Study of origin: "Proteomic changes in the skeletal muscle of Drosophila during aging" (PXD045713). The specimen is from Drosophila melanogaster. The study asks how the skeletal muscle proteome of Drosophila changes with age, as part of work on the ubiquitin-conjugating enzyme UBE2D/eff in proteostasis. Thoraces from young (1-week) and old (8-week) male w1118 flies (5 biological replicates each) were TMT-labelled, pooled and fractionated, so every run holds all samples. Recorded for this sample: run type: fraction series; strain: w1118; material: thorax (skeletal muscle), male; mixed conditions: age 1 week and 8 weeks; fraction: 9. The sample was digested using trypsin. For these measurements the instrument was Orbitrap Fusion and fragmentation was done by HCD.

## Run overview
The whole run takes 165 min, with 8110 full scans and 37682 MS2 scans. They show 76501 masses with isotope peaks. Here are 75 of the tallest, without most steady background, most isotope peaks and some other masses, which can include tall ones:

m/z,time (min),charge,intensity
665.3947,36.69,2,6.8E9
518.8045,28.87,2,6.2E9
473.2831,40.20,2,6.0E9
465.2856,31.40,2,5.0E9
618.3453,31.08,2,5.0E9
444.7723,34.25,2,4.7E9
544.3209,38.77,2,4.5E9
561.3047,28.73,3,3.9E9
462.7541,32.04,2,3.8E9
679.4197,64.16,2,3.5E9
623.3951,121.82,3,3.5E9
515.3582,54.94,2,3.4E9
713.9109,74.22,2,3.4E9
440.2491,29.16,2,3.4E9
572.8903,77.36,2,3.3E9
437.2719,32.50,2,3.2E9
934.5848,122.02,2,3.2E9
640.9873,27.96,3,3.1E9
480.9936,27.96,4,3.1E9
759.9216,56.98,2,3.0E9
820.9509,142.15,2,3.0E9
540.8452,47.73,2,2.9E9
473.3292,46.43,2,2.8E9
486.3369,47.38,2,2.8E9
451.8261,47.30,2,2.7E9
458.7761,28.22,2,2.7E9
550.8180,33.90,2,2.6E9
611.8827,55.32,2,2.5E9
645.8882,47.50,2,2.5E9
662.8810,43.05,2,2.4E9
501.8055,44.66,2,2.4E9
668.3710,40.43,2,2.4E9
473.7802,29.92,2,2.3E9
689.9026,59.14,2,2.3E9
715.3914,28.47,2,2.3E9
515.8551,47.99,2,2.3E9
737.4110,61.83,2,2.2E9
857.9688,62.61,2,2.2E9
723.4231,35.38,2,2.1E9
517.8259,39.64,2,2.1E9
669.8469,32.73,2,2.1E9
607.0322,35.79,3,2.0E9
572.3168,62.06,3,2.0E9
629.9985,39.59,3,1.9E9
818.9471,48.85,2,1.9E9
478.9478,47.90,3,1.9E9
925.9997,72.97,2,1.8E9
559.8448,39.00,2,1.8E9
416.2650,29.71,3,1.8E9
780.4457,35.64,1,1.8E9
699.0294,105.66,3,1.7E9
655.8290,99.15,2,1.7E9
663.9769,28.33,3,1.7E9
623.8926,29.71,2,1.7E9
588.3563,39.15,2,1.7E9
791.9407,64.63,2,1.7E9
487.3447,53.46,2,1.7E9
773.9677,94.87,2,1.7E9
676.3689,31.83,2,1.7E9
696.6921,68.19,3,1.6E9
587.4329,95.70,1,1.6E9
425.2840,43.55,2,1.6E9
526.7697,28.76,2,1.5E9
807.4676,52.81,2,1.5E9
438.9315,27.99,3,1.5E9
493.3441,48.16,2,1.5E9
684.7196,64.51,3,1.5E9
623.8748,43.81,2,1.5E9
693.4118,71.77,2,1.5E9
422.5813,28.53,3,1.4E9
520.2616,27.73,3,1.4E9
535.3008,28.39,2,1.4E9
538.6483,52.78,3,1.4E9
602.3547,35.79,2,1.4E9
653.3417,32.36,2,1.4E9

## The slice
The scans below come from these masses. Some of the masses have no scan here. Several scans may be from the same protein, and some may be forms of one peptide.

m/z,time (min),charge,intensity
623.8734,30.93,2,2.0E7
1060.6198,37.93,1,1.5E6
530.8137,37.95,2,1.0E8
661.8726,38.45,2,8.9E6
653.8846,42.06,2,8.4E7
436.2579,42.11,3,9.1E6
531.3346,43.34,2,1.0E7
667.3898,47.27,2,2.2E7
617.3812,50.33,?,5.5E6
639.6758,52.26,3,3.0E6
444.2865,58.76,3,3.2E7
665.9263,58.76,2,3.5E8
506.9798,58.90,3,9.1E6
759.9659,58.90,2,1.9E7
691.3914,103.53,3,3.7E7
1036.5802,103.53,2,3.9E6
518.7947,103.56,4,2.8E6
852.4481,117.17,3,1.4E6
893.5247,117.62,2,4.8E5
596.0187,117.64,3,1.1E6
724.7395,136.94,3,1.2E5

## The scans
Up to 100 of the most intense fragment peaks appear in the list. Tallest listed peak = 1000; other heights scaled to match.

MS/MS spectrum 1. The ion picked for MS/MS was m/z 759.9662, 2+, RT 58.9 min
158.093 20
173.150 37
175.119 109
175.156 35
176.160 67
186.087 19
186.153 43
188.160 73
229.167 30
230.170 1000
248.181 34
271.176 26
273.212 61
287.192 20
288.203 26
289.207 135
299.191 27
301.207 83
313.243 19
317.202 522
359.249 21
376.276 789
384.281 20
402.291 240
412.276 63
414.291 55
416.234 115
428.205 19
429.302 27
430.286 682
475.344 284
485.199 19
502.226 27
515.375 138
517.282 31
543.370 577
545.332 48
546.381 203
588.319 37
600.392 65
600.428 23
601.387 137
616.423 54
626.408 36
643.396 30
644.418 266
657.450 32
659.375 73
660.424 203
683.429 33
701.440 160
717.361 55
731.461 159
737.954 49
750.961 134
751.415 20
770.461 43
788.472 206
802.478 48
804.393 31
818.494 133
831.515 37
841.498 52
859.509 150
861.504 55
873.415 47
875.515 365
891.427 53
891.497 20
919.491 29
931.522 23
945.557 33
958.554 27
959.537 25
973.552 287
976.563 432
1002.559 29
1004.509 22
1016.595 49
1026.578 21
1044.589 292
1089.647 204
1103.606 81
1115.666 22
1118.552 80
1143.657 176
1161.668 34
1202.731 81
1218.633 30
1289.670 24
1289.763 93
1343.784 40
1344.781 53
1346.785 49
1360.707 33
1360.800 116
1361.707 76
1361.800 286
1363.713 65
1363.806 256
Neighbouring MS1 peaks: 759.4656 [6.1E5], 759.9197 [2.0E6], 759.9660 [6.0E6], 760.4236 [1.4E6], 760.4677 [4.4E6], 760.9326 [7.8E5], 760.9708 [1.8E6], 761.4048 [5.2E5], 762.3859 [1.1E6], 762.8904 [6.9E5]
Top candidate: [+229.1629]-SLLTGSANAVK[+229.1629]
Certainty: secure
Other possibilities: none in contention
Source protein: Tetraspanin (Tsp29Fa, Q9VLH1)
Annotation:
y1+	376.28
y2+	475.34
y3+	546.38
y4+	660.42
y5+	731.46
y6+	818.49
y7+	875.52
y8+	976.56
y9+	1089.65
y9++	545.33
y10+	1202.73
b1+	317.20
b2+	430.29
b3+	543.37
b4+	644.42
b5+	701.44
b6+	788.47
b7+	859.51
b8+	973.55
b9+	1044.59
b10+	1143.66
y1-NH3+	359.25
y4-NH3+	643.40
y8-H2O+	958.55
y8-NH3+	959.54
b2-H2O+	412.28
b4-H2O+	626.41
b5-H2O+	683.43
b6-H2O+	770.46
b7-H2O+	841.50
b9-H2O+	1026.58
a1+	289.21
a2+	402.29
a3+	515.38
a4+	616.42
a7+	831.52
a8+	945.56
a9+	1016.60
a10+	1115.67
p-H2O++	750.96
internal-AN-CO	158.09
internal-AN	186.09
intact tag	230.17
Probable co-eluting peptide: [+229.1629]-ADTAESSLNIIR (2+, m/z 759.92): y1+ 175.12, y2+ 288.20, b2+ 416.23, b3+ 517.28, b4+ 588.32, b5+ 717.36, y7+ 802.48, b6+ 804.39, b7+ 891.43, y8+ 931.52, y9+ 1002.56, b8+ 1004.51, y10+ 1103.61, b9+ 1118.55, y11+ 1218.63

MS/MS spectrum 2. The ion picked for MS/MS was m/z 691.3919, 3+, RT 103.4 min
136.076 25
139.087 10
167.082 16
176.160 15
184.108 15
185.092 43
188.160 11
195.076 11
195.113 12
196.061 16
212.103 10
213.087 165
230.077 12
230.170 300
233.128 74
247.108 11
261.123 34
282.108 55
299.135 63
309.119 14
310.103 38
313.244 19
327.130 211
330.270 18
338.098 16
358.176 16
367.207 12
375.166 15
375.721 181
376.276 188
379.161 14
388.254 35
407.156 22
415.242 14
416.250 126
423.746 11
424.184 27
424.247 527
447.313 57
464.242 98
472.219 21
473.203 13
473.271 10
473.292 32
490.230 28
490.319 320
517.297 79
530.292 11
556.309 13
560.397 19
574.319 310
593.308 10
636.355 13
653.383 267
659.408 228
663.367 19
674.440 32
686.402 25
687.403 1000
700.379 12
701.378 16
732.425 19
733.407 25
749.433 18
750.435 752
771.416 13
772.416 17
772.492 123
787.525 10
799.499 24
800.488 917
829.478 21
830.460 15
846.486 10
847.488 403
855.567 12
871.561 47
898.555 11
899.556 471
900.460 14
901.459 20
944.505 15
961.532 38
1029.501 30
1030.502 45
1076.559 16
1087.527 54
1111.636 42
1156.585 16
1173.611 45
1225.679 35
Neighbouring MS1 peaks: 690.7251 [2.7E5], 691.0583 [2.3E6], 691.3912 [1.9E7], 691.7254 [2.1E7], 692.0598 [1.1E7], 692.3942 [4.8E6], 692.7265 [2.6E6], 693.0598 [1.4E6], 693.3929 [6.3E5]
Top candidate: [+229.1629]-WTGLIVPDNPPYNK[+229.1629]
Certainty: secure
Other possibilities: none in contention
Source protein: Ubiquitin-conjugating enzyme E2-18 kDa (Ubc10, Q7K738)
Annotation:
y1+	376.28
y2+	490.32
y3+	653.38
y4+	750.44
y4++	375.72
y5+	847.49
y5++	424.25
y6+	961.53
y7+	1076.56
y8+	1173.61
b1+	416.25
b2+	517.30
b3+	574.32
b4+	687.40
b5+	800.49
b6+	899.56
b8+	1111.64
b9+	1225.68
y2-NH3+	473.29
y3-NH3+	636.36
y4-H2O+	732.43
y4-NH3+	733.41
y4-NH3++	367.21
y5-NH3+	830.46
y6-NH3+	944.51
y8-NH3+	1156.59
b3-H2O+	556.31
a1+	388.25
a4+	659.41
a5+	772.49
a6+	871.56
internal-NP-CO	184.11
internal-PD-CO	185.09
internal-PP	195.11
internal-NP	212.10
internal-PD	213.09
internal-DN	230.08
internal-PY-CO	233.13
internal-PY	261.12
internal-PDN	327.13
internal-PPY	358.18
internal-PYN	375.17
internal-PDNP	424.18
internal-NPPY	472.22
Imm-Y	136.08
intact tag	230.17

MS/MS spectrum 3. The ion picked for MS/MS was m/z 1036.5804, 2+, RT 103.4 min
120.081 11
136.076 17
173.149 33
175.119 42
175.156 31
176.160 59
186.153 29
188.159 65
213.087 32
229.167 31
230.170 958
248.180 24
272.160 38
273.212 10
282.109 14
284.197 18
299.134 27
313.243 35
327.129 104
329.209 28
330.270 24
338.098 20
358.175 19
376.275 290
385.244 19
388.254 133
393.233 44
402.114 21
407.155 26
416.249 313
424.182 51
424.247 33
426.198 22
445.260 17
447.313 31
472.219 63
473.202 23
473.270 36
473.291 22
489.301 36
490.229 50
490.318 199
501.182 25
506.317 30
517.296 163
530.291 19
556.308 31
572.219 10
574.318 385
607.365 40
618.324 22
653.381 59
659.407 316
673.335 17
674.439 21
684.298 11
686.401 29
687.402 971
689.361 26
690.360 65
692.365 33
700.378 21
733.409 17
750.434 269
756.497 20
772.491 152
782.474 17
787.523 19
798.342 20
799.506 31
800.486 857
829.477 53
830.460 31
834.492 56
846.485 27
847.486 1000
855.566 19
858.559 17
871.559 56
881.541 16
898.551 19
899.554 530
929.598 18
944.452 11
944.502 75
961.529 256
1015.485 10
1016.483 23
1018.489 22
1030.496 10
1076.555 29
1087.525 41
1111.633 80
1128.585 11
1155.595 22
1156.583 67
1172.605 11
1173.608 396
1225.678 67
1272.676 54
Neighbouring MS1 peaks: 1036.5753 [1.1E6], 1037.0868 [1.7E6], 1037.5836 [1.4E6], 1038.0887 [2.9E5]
The same neutral mass as scan 2, in a different charge state and at about the same time. Shared peaks include that scan's y1+, y2+, y3+, y4+, y5+, y6+, y7+ and y8+.
Top candidate: [+229.1629]-WTGLIVPDNPPYNK[+229.1629]
Certainty: secure
Other possibilities: none in contention
Source protein: Ubiquitin-conjugating enzyme E2-18 kDa (Ubc10, Q7K738)
Annotation:
y1+	376.28
y2+	490.32
y3+	653.38
y4+	750.43
y5+	847.49
y6+	961.53
y7+	1076.56
y8+	1173.61
y9+	1272.68
b1+	416.25
b2+	517.30
b3+	574.32
b4+	687.40
b5+	800.49
b6+	899.55
b8+	1111.63
b9+	1225.68
y2-NH3+	473.29
y4-NH3+	733.41
y5-NH3+	830.46
y6-NH3+	944.50
y8-H2O+	1155.60
y8-NH3+	1156.58
b3-H2O+	556.31
b5-H2O+	782.47
b6-H2O+	881.54
a1+	388.25
a2+	489.30
a4+	659.41
a5+	772.49
a6+	871.56
internal-PD	213.09
internal-TGL	272.16
internal-GLI	284.20
internal-PDN	327.13
internal-PPY	358.18
internal-TGLI	385.24
internal-PDNP	424.18
internal-VPDN	426.20
internal-NPPY	472.22
internal-PDNPPY	684.30
Imm-Y	136.08
intact tag	230.17

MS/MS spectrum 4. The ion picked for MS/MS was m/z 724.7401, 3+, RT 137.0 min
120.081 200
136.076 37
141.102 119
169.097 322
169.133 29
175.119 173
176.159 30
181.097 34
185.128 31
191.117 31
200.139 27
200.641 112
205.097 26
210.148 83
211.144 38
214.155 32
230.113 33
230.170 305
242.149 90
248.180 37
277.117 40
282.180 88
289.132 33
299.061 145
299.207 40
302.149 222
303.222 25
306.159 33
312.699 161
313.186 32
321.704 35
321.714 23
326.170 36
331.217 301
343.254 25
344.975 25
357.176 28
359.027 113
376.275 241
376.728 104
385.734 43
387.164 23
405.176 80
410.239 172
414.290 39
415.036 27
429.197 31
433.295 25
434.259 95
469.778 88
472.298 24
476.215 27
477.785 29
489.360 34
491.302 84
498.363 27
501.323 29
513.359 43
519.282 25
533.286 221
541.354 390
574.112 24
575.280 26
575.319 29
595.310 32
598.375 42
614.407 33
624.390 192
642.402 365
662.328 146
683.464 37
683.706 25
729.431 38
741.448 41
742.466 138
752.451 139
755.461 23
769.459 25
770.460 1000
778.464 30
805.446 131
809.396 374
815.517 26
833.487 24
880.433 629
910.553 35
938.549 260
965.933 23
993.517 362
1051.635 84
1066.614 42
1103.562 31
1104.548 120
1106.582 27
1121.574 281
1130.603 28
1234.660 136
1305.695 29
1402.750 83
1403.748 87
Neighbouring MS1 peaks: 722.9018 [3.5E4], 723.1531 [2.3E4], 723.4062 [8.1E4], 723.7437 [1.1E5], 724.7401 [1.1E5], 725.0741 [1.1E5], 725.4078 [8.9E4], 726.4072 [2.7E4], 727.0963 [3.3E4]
Top candidate: [+229.1629]-TPLTQPALQLAFEQVMR
Certainty: secure
Other possibilities: none in contention
Source protein: Ubiquitin conjugation factor E4 B (Ube4B, Q9VK44)
Annotation:
y1+	175.12
y2+	306.16
y4+	533.29
y5+	662.33
y6+	809.40
y7+	880.43
y8+	993.52
y9+	1121.57
y10+	1234.66
y11+	1305.70
y12+	1402.75
b1+	331.22
b3+	541.35
b4+	642.40
b5+	770.46
b7+	938.55
b8+	1051.64
y2-NH3+	289.13
y9-H2O+	1103.56
y9-NH3+	1104.55
b4-H2O+	624.39
b5-H2O+	752.45
a1+	303.22
a3+	513.36
a4+	614.41
a5+	742.47
a7+	910.55
internal-PA-CO	141.10
internal-PA	169.10
internal-AL	185.13
internal-PL	211.14
internal-LQ-CO	214.16
internal-TQ	230.11
internal-LQ	242.15
internal-FE	277.12
internal-PAL	282.18
internal-ALQ	313.19
internal-EQV	357.18
internal-FEQ-H2O	387.16
internal-FEQ	405.18
internal-QPAL	410.24
internal-AFEQ	476.22
Imm-F	120.08
intact tag	230.17
y12+ iso1	1403.75

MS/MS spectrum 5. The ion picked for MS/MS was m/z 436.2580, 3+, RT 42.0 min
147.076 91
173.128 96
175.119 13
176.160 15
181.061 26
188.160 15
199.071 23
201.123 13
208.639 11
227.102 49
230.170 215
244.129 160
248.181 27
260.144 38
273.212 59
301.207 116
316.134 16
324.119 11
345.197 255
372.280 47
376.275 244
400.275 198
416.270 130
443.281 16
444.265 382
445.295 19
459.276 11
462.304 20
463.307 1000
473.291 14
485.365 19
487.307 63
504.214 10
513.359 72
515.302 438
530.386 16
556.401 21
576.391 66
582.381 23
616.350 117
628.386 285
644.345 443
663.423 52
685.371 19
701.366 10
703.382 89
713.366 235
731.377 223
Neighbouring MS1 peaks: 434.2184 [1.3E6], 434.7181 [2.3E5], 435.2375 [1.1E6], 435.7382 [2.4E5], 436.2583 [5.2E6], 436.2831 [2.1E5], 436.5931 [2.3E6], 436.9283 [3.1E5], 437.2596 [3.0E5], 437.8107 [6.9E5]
Top candidate: [+229.1629]-DVAESISK[+229.1629]
Certainty: secure
Other possibilities: none in contention
Source protein: Dolichyl-diphosphooligosaccharide--protein glycosyltransferase 48 kDa subunit (Ost48, Q24319)
Annotation:
y1+	376.28
y2+	463.31
y3+	576.39
y4+	663.42
b1+	345.20
b2+	444.27
b3+	515.30
b4+	644.35
b5+	731.38
y2-H2O+	445.30
b5-H2O+	713.37
a2+	416.27
a3+	487.31
a4+	616.35
a5+	703.38
internal-SI-CO	173.13
internal-SI	201.12
intact tag	230.17

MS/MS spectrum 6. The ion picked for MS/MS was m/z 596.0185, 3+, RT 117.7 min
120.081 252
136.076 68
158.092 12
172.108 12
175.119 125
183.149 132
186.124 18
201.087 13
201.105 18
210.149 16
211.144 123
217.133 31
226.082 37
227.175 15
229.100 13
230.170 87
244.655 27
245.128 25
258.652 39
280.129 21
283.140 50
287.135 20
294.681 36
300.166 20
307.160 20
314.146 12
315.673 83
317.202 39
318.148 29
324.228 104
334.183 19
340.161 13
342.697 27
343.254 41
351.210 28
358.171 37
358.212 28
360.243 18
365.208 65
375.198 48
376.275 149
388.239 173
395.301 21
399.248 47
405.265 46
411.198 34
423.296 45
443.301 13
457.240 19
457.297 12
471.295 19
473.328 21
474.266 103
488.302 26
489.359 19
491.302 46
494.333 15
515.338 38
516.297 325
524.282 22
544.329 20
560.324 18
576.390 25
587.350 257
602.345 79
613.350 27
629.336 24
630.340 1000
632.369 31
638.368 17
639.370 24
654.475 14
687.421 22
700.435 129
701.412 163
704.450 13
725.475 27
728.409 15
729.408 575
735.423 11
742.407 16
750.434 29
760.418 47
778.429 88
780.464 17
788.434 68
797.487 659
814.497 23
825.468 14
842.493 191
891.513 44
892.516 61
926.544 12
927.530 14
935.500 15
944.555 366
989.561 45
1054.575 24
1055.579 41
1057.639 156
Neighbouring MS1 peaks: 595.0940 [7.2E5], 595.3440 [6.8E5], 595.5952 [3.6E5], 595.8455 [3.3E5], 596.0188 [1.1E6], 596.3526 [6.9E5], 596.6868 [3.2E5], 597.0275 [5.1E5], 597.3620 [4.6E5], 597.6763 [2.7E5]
Top candidate: [+229.1629]-SAQNVIFPILVAER
Certainty: secure
Other possibilities: none in contention
Source protein: NADH dehydrogenase [ubiquinone] 1 alpha subcomplex subunit 13 (ND-B16.6, Q9W402)
Annotation:
y1+	175.12
y3+	375.20
y4+	474.27
y5+	587.35
y6+	700.44
y7+	797.49
y7++	399.25
y8+	944.56
y9+	1057.64
y13++	735.42
b1+	317.20
b2+	388.24
b3+	516.30
b4+	630.34
b5+	729.41
b6+	842.49
b7+	989.56
y1-NH3+	158.09
y2-NH3+	287.14
y3-NH3+	358.17
y4-NH3+	457.24
y7-NH3+	780.46
y8-H2O+	926.54
y8-NH3+	927.53
b6-NH3+	825.47
a2+	360.24
a3+	488.30
a4+	602.35
a5+	701.41
a6+	814.50
internal-PI-CO	183.15
internal-AE	201.09
internal-PI	211.14
internal-FP-CO	217.13
internal-IL	227.18
internal-FP	245.13
internal-AQN	314.15
internal-PIL	324.23
internal-IFP	358.21
internal-PILV	423.30
internal-IFPI	471.30
internal-PILVA	494.33
Imm-F	120.08
intact tag	230.17

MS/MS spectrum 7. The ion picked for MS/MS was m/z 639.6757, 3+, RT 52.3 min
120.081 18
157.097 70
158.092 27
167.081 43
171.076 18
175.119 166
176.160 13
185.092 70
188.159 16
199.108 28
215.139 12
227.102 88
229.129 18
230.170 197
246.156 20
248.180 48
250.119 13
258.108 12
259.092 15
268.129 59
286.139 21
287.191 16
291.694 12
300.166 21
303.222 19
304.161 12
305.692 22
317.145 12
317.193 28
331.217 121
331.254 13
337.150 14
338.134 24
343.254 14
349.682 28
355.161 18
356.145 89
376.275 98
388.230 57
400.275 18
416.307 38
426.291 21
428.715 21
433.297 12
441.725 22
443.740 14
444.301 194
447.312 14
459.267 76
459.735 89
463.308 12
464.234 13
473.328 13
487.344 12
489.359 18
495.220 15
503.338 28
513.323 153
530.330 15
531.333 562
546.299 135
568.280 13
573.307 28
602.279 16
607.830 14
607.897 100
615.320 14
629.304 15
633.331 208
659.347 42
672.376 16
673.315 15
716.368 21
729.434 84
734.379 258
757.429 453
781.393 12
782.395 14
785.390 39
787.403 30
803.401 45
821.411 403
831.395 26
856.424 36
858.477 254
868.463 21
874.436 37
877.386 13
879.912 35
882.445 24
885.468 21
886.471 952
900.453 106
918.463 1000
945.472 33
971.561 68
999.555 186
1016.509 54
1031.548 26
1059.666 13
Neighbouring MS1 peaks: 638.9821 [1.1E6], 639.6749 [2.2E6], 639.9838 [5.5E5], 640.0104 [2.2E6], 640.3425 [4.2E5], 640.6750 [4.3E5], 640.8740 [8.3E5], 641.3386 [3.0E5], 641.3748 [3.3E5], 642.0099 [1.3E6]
Top candidate: [+229.1629]-TISPEELPSTSSAAAAR
Certainty: secure
Other possibilities: none in contention
Source protein: E3 ubiquitin-protein ligase (F6M9W0)
Annotation:
y1+	175.12
y2+	246.16
y3+	317.19
y4+	388.23
y5+	459.27
y6+	546.30
y7+	633.33
y8+	734.38
y9+	821.41
y10+	918.46
y10++	459.74
y11+	1031.55
b1+	331.22
b2+	444.30
b3+	531.33
b5+	757.43
b6+	886.47
b7+	999.56
y1-NH3+	158.09
y2-NH3+	229.13
y3-NH3+	300.17
y7-H2O+	615.32
y8-H2O+	716.37
y9-H2O+	803.40
y10-H2O+	900.45
y16-NH3++	785.39
b2-H2O+	426.29
b3-H2O+	513.32
b6-H2O+	868.46
a1+	303.22
a2+	416.31
a3+	503.34
a5+	729.43
a6+	858.48
a7+	971.56
internal-SP-CO	157.10
internal-SP-H2O	167.08
internal-SP	185.09
internal-PE-CO	199.11
internal-PE	227.10
internal-EE	259.09
internal-PST-H2O	268.13
internal-PST	286.14
internal-SSAA	317.15
internal-PEE-H2O	338.13
internal-PEE	356.15
intact tag	230.17

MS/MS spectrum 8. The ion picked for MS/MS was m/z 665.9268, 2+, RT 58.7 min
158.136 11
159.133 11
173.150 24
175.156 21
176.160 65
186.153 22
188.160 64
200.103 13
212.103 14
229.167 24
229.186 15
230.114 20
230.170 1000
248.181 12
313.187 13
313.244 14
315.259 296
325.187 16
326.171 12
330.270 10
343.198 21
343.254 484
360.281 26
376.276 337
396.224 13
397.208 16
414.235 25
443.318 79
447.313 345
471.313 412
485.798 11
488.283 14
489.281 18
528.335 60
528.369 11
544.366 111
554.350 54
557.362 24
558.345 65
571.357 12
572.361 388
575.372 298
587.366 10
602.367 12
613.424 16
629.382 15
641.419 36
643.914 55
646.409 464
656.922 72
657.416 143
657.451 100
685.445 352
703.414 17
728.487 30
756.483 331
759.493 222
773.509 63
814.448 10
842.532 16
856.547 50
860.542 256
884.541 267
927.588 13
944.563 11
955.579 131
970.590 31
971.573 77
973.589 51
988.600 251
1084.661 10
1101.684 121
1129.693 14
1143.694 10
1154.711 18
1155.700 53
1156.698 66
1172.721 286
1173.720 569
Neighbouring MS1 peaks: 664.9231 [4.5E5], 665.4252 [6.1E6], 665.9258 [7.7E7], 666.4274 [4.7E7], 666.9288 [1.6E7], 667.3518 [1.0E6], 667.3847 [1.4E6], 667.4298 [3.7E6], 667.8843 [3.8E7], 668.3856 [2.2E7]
Top candidate: [+229.1629]-LQTLAQAK[+229.1629]
Certainty: secure
Other possibilities: none in contention
Source protein: Flotillin-2 (Flo2, O61492)
Annotation:
y1+	376.28
y2+	447.31
y3+	575.37
y4+	646.41
y5+	759.49
y6+	860.54
y7+	988.60
b1+	343.25
b2+	471.31
b3+	572.36
b4+	685.45
b5+	756.48
b6+	884.54
b7+	955.58
y3-H2O+	557.36
y3-NH3+	558.35
y4-NH3+	629.38
y6-H2O+	842.53
y7-H2O+	970.59
y7-NH3+	971.57
y7-H2O++	485.80
b3-H2O+	554.35
a1+	315.26
a2+	443.32
a3+	544.37
a4+	657.45
a5+	728.49
a6+	856.55
a7+	927.59
p-H2O++	656.92
p-NH3++	657.42
internal-AQ	200.10
internal-QT-H2O	212.10
internal-QT	230.11
internal-LAQ	313.19
internal-QTL-H2O	325.19
internal-QTL	343.20
internal-QTLA	414.24
intact tag	230.17

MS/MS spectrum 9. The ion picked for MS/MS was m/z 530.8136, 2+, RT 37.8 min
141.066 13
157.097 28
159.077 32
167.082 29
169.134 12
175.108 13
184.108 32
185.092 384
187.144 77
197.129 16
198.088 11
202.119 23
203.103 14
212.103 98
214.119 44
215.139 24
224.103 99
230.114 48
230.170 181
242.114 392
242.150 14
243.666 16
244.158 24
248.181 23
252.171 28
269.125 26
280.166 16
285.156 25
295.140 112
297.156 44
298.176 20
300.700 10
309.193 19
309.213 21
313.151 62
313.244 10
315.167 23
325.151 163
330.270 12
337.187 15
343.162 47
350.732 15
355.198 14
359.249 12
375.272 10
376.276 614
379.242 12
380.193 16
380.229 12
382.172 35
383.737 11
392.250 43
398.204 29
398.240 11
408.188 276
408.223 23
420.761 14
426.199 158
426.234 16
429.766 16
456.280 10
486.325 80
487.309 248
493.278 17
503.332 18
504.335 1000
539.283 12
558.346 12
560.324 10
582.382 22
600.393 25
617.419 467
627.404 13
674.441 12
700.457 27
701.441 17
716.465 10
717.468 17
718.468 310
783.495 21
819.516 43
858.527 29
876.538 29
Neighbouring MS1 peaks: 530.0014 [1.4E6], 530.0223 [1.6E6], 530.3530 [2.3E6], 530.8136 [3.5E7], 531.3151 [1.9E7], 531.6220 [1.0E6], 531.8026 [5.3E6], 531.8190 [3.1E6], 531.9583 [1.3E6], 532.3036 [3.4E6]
Top candidate: [+42.0106]-AAGTTLQK[+229.1629]
Certainty: secure
Other possibilities: none in contention
Source protein: vesicle-fusing ATPase (Vps4, Q9Y162)
Annotation:
y1+	376.28
y2+	504.34
y3+	617.42
y4+	718.47
y5+	819.52
y6+	876.54
b2+	185.09
b3+	242.11
b4+	343.16
y1-NH3+	359.25
y2-H2O+	486.33
y2-NH3+	487.31
y3-NH3+	600.39
y4-H2O+	700.46
y4-NH3+	701.44
y4-H2O++	350.73
y6-H2O+	858.53
y6-H2O++	429.77
b2-H2O+	167.08
b3-H2O+	224.10
b4-H2O+	325.15
b5-H2O+	426.20
b6-H2O+	539.28
a2+	157.10
a3+	214.12
a4+	315.17
internal-GT-H2O	141.07
internal-GT	159.08
internal-TT-CO	175.11
internal-TL-CO	187.14
internal-TL-H2O	197.13
internal-TT	203.10
internal-AGT-H2O	212.10
internal-TL	215.14
internal-AGT	230.11
internal-LQ	242.15
intact tag	230.17

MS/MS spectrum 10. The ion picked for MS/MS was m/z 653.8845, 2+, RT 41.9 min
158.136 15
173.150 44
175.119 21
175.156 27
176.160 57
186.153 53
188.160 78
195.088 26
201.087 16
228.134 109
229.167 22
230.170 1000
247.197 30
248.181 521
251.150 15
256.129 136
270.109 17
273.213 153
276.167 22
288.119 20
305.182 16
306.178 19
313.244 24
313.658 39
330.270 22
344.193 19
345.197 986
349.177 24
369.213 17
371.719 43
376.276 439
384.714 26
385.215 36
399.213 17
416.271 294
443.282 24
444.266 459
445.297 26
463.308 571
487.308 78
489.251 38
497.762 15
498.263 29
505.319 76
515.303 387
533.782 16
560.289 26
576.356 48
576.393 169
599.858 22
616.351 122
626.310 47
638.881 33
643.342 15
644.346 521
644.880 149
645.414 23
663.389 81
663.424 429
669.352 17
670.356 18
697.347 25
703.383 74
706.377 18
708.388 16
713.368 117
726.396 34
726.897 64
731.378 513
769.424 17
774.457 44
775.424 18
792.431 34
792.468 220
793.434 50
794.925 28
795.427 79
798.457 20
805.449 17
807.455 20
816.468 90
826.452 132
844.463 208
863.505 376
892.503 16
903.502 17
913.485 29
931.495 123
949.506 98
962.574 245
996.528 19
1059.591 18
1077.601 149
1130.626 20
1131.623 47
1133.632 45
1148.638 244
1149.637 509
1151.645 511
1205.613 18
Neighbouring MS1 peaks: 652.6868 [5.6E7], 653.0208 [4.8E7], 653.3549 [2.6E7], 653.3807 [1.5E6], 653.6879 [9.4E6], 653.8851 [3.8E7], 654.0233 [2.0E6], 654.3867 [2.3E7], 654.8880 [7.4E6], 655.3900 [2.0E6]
Same neutral mass as scan 5, at another charge and at about the same time. Recurring here: scan 5's b2+, b3+, b4+, b5+, y1+, y2+, y3+ and y4+.
Top candidate: [+229.1629]-DVAESISK[+229.1629]
Certainty: secure
Other possibilities: none in contention
Source protein: Dolichyl-diphosphooligosaccharide--protein glycosyltransferase 48 kDa subunit (Ost48, Q24319)
Annotation:
y1+	376.28
y2+	463.31
y3+	576.39
y4+	663.42
y5+	792.47
y6+	863.51
y7+	962.57
b1+	345.20
b2+	444.27
b3+	515.30
b4+	644.35
b5+	731.38
b6+	844.46
b7+	931.50
y2-H2O+	445.30
y4-H2O+	645.41
y5-H2O+	774.46
b5-H2O+	713.37
b6-H2O+	826.45
b7-H2O+	913.49
a2+	416.27
a3+	487.31
a4+	616.35
a5+	703.38
a6+	816.47
a7+	903.50
p-H2O++	644.88
internal-AE	201.09
internal-AES-H2O	270.11
internal-AES	288.12
intact tag	230.17

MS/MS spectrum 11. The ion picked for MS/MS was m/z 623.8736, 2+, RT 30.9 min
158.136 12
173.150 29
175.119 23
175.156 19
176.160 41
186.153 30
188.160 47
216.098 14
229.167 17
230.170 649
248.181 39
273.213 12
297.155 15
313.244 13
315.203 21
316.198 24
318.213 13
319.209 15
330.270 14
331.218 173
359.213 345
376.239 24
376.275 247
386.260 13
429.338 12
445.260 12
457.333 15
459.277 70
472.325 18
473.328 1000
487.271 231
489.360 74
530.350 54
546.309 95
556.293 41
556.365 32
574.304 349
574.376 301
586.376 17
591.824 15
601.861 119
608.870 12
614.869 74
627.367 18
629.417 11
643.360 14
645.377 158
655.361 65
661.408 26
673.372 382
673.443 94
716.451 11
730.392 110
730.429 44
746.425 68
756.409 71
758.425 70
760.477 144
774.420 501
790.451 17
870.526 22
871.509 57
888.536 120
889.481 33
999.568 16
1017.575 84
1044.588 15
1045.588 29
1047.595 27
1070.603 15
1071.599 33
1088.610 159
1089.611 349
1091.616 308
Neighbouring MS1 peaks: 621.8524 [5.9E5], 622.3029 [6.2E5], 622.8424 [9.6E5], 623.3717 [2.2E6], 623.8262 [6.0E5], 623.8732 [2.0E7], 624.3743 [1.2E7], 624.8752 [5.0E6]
Top candidate: [+229.1629]-EQSVTPK[+229.1629]
Certainty: secure
Other possibilities: none in contention
Source protein: Nucleoporin Nup35 (Nup35, Q9VWS2)
Annotation:
y1+	376.28
y2+	473.33
y3+	574.38
y4+	673.44
y5+	760.48
y6+	888.54
b1+	359.21
b2+	487.27
b3+	574.30
b4+	673.37
b5+	774.42
y3-H2O+	556.37
y6-H2O+	870.53
y6-NH3+	871.51
b3-H2O+	556.29
b4-H2O+	655.36
b5-H2O+	756.41
a1+	331.22
a2+	459.28
a3+	546.31
a4+	645.38
a5+	746.43
p-H2O++	614.87
internal-QS	216.10
intact tag	230.17

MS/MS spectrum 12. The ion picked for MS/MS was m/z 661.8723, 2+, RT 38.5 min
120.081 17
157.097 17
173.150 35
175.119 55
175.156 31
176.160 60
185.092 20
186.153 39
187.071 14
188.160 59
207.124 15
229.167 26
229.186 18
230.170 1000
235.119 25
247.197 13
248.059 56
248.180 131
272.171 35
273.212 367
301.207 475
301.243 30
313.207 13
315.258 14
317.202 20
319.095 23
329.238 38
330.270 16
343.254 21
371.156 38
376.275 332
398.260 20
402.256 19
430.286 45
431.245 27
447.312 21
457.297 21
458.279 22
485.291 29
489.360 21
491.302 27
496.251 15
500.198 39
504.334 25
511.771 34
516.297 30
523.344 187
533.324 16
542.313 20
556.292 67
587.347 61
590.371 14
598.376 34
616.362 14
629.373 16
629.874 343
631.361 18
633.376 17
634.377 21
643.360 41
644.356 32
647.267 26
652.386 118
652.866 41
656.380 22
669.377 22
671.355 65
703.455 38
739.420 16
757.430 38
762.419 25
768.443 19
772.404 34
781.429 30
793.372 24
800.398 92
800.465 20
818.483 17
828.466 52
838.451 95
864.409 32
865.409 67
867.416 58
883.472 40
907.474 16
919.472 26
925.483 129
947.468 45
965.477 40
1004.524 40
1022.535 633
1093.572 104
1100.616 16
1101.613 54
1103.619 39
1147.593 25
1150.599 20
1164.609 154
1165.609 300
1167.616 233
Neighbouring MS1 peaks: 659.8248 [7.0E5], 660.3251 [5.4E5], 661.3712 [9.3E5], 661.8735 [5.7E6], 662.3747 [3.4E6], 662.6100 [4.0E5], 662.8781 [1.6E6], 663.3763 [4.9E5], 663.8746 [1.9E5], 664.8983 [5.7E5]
Top candidate: [+229.1629]-APSGEEFK[+229.1629]
Certainty: secure
Other possibilities: none in contention
Source protein: N-alpha-acetyltransferase 40 (Naa40, Q9VAI4)
Annotation:
y1+	376.28
y2+	523.34
y3+	652.39
y4+	781.43
y5+	838.45
y6+	925.48
y7+	1022.54
y7++	511.77
b1+	301.21
b2+	398.26
b3+	485.29
b4+	542.31
b5+	671.36
b6+	800.40
b7+	947.47
y3-H2O+	634.38
y6-H2O+	907.47
y7-H2O+	1004.52
a1+	273.21
a3+	457.30
a5+	643.36
a6+	772.40
a7+	919.47
p-H2O++	652.87
internal-PSGE	371.16
internal-PSGEE	500.20
internal-PSGEEF	647.27
Imm-F	120.08
intact tag	230.17

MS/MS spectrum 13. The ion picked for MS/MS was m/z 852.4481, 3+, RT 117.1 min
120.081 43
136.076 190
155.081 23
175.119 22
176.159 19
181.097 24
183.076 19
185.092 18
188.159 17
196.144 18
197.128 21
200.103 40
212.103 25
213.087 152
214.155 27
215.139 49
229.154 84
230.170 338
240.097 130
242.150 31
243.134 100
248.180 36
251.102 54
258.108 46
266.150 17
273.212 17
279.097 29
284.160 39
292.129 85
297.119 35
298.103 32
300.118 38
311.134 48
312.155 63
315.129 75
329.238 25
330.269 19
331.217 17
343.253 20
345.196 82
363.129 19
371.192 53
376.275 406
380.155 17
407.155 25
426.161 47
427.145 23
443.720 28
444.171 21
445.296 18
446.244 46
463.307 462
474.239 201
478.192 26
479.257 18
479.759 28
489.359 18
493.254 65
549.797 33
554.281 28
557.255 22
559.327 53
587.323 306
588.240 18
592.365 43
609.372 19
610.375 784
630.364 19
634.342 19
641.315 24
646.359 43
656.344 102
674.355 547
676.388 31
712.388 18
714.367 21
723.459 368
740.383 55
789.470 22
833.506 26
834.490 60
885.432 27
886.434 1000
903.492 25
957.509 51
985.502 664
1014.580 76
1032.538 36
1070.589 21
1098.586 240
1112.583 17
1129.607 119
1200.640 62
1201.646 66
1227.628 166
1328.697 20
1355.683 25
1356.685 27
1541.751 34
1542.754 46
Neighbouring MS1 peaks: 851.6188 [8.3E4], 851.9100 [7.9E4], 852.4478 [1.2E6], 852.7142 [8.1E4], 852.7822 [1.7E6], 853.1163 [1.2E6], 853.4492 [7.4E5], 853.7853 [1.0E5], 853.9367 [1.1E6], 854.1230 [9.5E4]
Top candidate: [+229.1629]-DEISPDVLEQADYQIFSK[+229.1629]
Certainty: secure
Other possibilities: none in contention
Source protein: N-alpha-acetyltransferase 40 (Naa40, Q9VAI4)
Annotation:
y1+	376.28
y2+	463.31
y3+	610.38
y4+	723.46
y6+	1014.58
y7+	1129.61
y8+	1200.64
y9+	1328.70
b1+	345.20
b2+	474.24
b3+	587.32
b4+	674.36
b6+	886.43
b7+	985.50
b8+	1098.59
b9+	1227.63
b10+	1355.68
b12+	1541.75
y2-H2O+	445.30
y3-H2O+	592.37
y5-H2O+	833.51
y5-NH3+	834.49
y7-NH3+	1112.58
y16-H2O++	1032.54
b4-H2O+	656.34
a2+	446.24
a3+	559.33
a4+	646.36
a7+	957.51
a8+	1070.59
internal-SP	185.09
internal-QA	200.10
internal-PD	213.09
internal-QI-CO	214.16
internal-EI-CO	215.14
internal-EQ-H2O	240.10
internal-QI	242.15
internal-EI	243.13
internal-DY-CO	251.10
internal-EQ	258.11
internal-DY	279.10
internal-YQ	292.13
internal-SPD	300.12
internal-PDV	312.16
internal-QAD	315.13
internal-LEQ	371.19
internal-DYQ	407.16
internal-EQAD	444.17
internal-QADY	478.19
internal-PDVLE	554.28
Imm-F	120.08
Imm-Y	136.08
intact tag	230.17
y8+ iso1	1201.65
b10+ iso1	1356.69
b12+ iso1	1542.75

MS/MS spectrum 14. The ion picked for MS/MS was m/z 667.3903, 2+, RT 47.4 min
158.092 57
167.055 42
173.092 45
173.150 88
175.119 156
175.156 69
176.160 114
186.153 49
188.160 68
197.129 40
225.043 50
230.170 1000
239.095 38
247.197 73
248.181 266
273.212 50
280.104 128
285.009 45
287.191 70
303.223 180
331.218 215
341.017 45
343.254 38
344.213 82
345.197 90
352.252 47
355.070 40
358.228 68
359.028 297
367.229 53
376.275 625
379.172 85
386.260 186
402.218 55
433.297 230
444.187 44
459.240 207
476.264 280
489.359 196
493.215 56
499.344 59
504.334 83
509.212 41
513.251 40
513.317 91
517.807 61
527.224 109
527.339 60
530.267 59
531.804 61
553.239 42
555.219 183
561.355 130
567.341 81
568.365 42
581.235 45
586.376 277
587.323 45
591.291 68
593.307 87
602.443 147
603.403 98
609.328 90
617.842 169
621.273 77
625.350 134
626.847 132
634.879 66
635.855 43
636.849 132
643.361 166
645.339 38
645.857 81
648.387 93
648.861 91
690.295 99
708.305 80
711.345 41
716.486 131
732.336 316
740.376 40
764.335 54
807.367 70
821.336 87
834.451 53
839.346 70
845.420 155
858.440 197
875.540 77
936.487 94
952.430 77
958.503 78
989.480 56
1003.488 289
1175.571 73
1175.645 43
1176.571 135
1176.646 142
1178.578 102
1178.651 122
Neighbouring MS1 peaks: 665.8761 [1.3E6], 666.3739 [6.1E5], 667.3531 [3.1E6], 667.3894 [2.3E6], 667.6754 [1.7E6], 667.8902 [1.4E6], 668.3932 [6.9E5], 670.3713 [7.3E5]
Top candidate: [+229.1629]-NDASDLIK[+229.1629]
Certainty: secure
Other possibilities: none in contention
Source protein: Tetraspanin (Tsp29Fa, Q9VLH1)
Annotation:
y1+	376.28
y2+	489.36
y3+	602.44
y6+	875.54
b1+	344.21
b2+	459.24
b5+	732.34
b6+	845.42
b7+	958.50
b3-NH3+	513.25
intact tag	230.17
Probable co-eluting peptide: [+229.1629]-TPVSEDMLGR (2+, m/z 667.35): y1+ 175.12, y4+ 476.26, b3+ 527.34, y5+ 591.29, y7+ 807.37, b6+ 858.44, b7+ 989.48, y9+ 1003.49

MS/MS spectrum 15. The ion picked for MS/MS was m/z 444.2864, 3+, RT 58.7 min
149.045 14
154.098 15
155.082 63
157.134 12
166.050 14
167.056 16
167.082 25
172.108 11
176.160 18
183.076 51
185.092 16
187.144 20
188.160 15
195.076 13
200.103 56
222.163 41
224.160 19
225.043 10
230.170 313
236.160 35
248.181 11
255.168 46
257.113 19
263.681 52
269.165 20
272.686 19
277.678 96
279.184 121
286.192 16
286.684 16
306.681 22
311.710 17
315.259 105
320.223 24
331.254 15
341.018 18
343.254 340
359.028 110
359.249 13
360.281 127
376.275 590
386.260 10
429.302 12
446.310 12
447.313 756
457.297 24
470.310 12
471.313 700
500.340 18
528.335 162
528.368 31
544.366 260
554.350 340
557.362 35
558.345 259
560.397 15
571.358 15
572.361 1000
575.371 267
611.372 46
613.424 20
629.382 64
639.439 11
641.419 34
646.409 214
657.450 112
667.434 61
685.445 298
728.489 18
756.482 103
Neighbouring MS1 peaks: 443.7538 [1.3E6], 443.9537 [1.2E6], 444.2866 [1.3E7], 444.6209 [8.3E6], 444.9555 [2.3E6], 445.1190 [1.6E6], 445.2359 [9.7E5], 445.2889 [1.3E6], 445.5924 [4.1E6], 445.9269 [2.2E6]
The same neutral mass as scan 8, at another charge and at about the same time. Recurring here: scan 8's b2+, b3+, b4+, b5+, y1+, y2+, y3+ and y4+.
Top candidate: [+229.1629]-LQTLAQAK[+229.1629]
Certainty: secure
Other possibilities: none in contention
Source protein: Flotillin-2 (Flo2, O61492)
Annotation:
y1+	376.28
y2+	447.31
y2++	224.16
y3+	575.37
y4+	646.41
b1+	343.25
b2+	471.31
b3+	572.36
b4+	685.45
b5+	756.48
y1-NH3+	359.25
y2-H2O+	429.30
y3-H2O+	557.36
y3-NH3+	558.35
y4-NH3+	629.38
b3-H2O+	554.35
b4-H2O+	667.43
a1+	315.26
a3+	544.37
a4+	657.45
a5+	728.49
internal-AQ-CO	172.11
internal-AQ	200.10
intact tag	230.17

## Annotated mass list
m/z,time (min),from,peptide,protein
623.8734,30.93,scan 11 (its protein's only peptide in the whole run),[+229.1629]-EQSVTPK[+229.1629],Nup35 (rests on one peptide)
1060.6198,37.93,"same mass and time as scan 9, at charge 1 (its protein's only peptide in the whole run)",[+42.0106]-AAGTTLQK[+229.1629],Vps4 (rests on one peptide)
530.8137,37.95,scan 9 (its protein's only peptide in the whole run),[+42.0106]-AAGTTLQK[+229.1629],Vps4 (rests on one peptide)
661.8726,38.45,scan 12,[+229.1629]-APSGEEFK[+229.1629],Naa40
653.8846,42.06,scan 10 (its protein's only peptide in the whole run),[+229.1629]-DVAESISK[+229.1629],Ost48 (rests on one peptide)
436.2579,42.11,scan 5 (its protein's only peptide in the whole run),[+229.1629]-DVAESISK[+229.1629],Ost48 (rests on one peptide)
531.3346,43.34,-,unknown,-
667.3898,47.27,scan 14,[+229.1629]-NDASDLIK[+229.1629],Tsp29Fa
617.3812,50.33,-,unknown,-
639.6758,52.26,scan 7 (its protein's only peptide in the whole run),[+229.1629]-TISPEELPSTSSAAAAR,E3 ubiquitin-protein ligase (F6M9W0) (rests on one peptide)
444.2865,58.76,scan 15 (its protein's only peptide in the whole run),[+229.1629]-LQTLAQAK[+229.1629],Flo2 (rests on one peptide)
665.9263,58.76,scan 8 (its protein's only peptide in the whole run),[+229.1629]-LQTLAQAK[+229.1629],Flo2 (rests on one peptide)
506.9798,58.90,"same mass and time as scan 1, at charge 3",[+229.1629]-SLLTGSANAVK[+229.1629],Tsp29Fa
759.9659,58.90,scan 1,[+229.1629]-SLLTGSANAVK[+229.1629],Tsp29Fa
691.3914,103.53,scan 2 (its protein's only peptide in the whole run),[+229.1629]-WTGLIVPDNPPYNK[+229.1629],Ubc10 (rests on one peptide)
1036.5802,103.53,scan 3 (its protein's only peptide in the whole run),[+229.1629]-WTGLIVPDNPPYNK[+229.1629],Ubc10 (rests on one peptide)
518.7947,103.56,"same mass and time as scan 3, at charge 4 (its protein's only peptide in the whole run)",[+229.1629]-WTGLIVPDNPPYNK[+229.1629],Ubc10 (rests on one peptide)
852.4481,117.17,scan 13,[+229.1629]-DEISPDVLEQADYQIFSK[+229.1629],Naa40
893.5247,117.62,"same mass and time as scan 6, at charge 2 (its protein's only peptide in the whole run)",[+229.1629]-SAQNVIFPILVAER,ND-B16.6 (rests on one peptide)
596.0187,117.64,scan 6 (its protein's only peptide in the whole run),[+229.1629]-SAQNVIFPILVAER,ND-B16.6 (rests on one peptide)
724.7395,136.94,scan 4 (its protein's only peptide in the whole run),[+229.1629]-TPLTQPALQLAFEQVMR,Ube4B (rests on one peptide)

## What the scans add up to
- Scans 1 and 14: 2 peptides of Tetraspanin (Tsp29Fa, Q9VLH1). These scans cover residues 2-12 and 110-117 of its 248 residues.
- Scans 12 and 13: 2 peptides of N-alpha-acetyltransferase 40 (Naa40, Q9VAI4). These scans cover residues 36-43 and 181-198 of its 202 residues.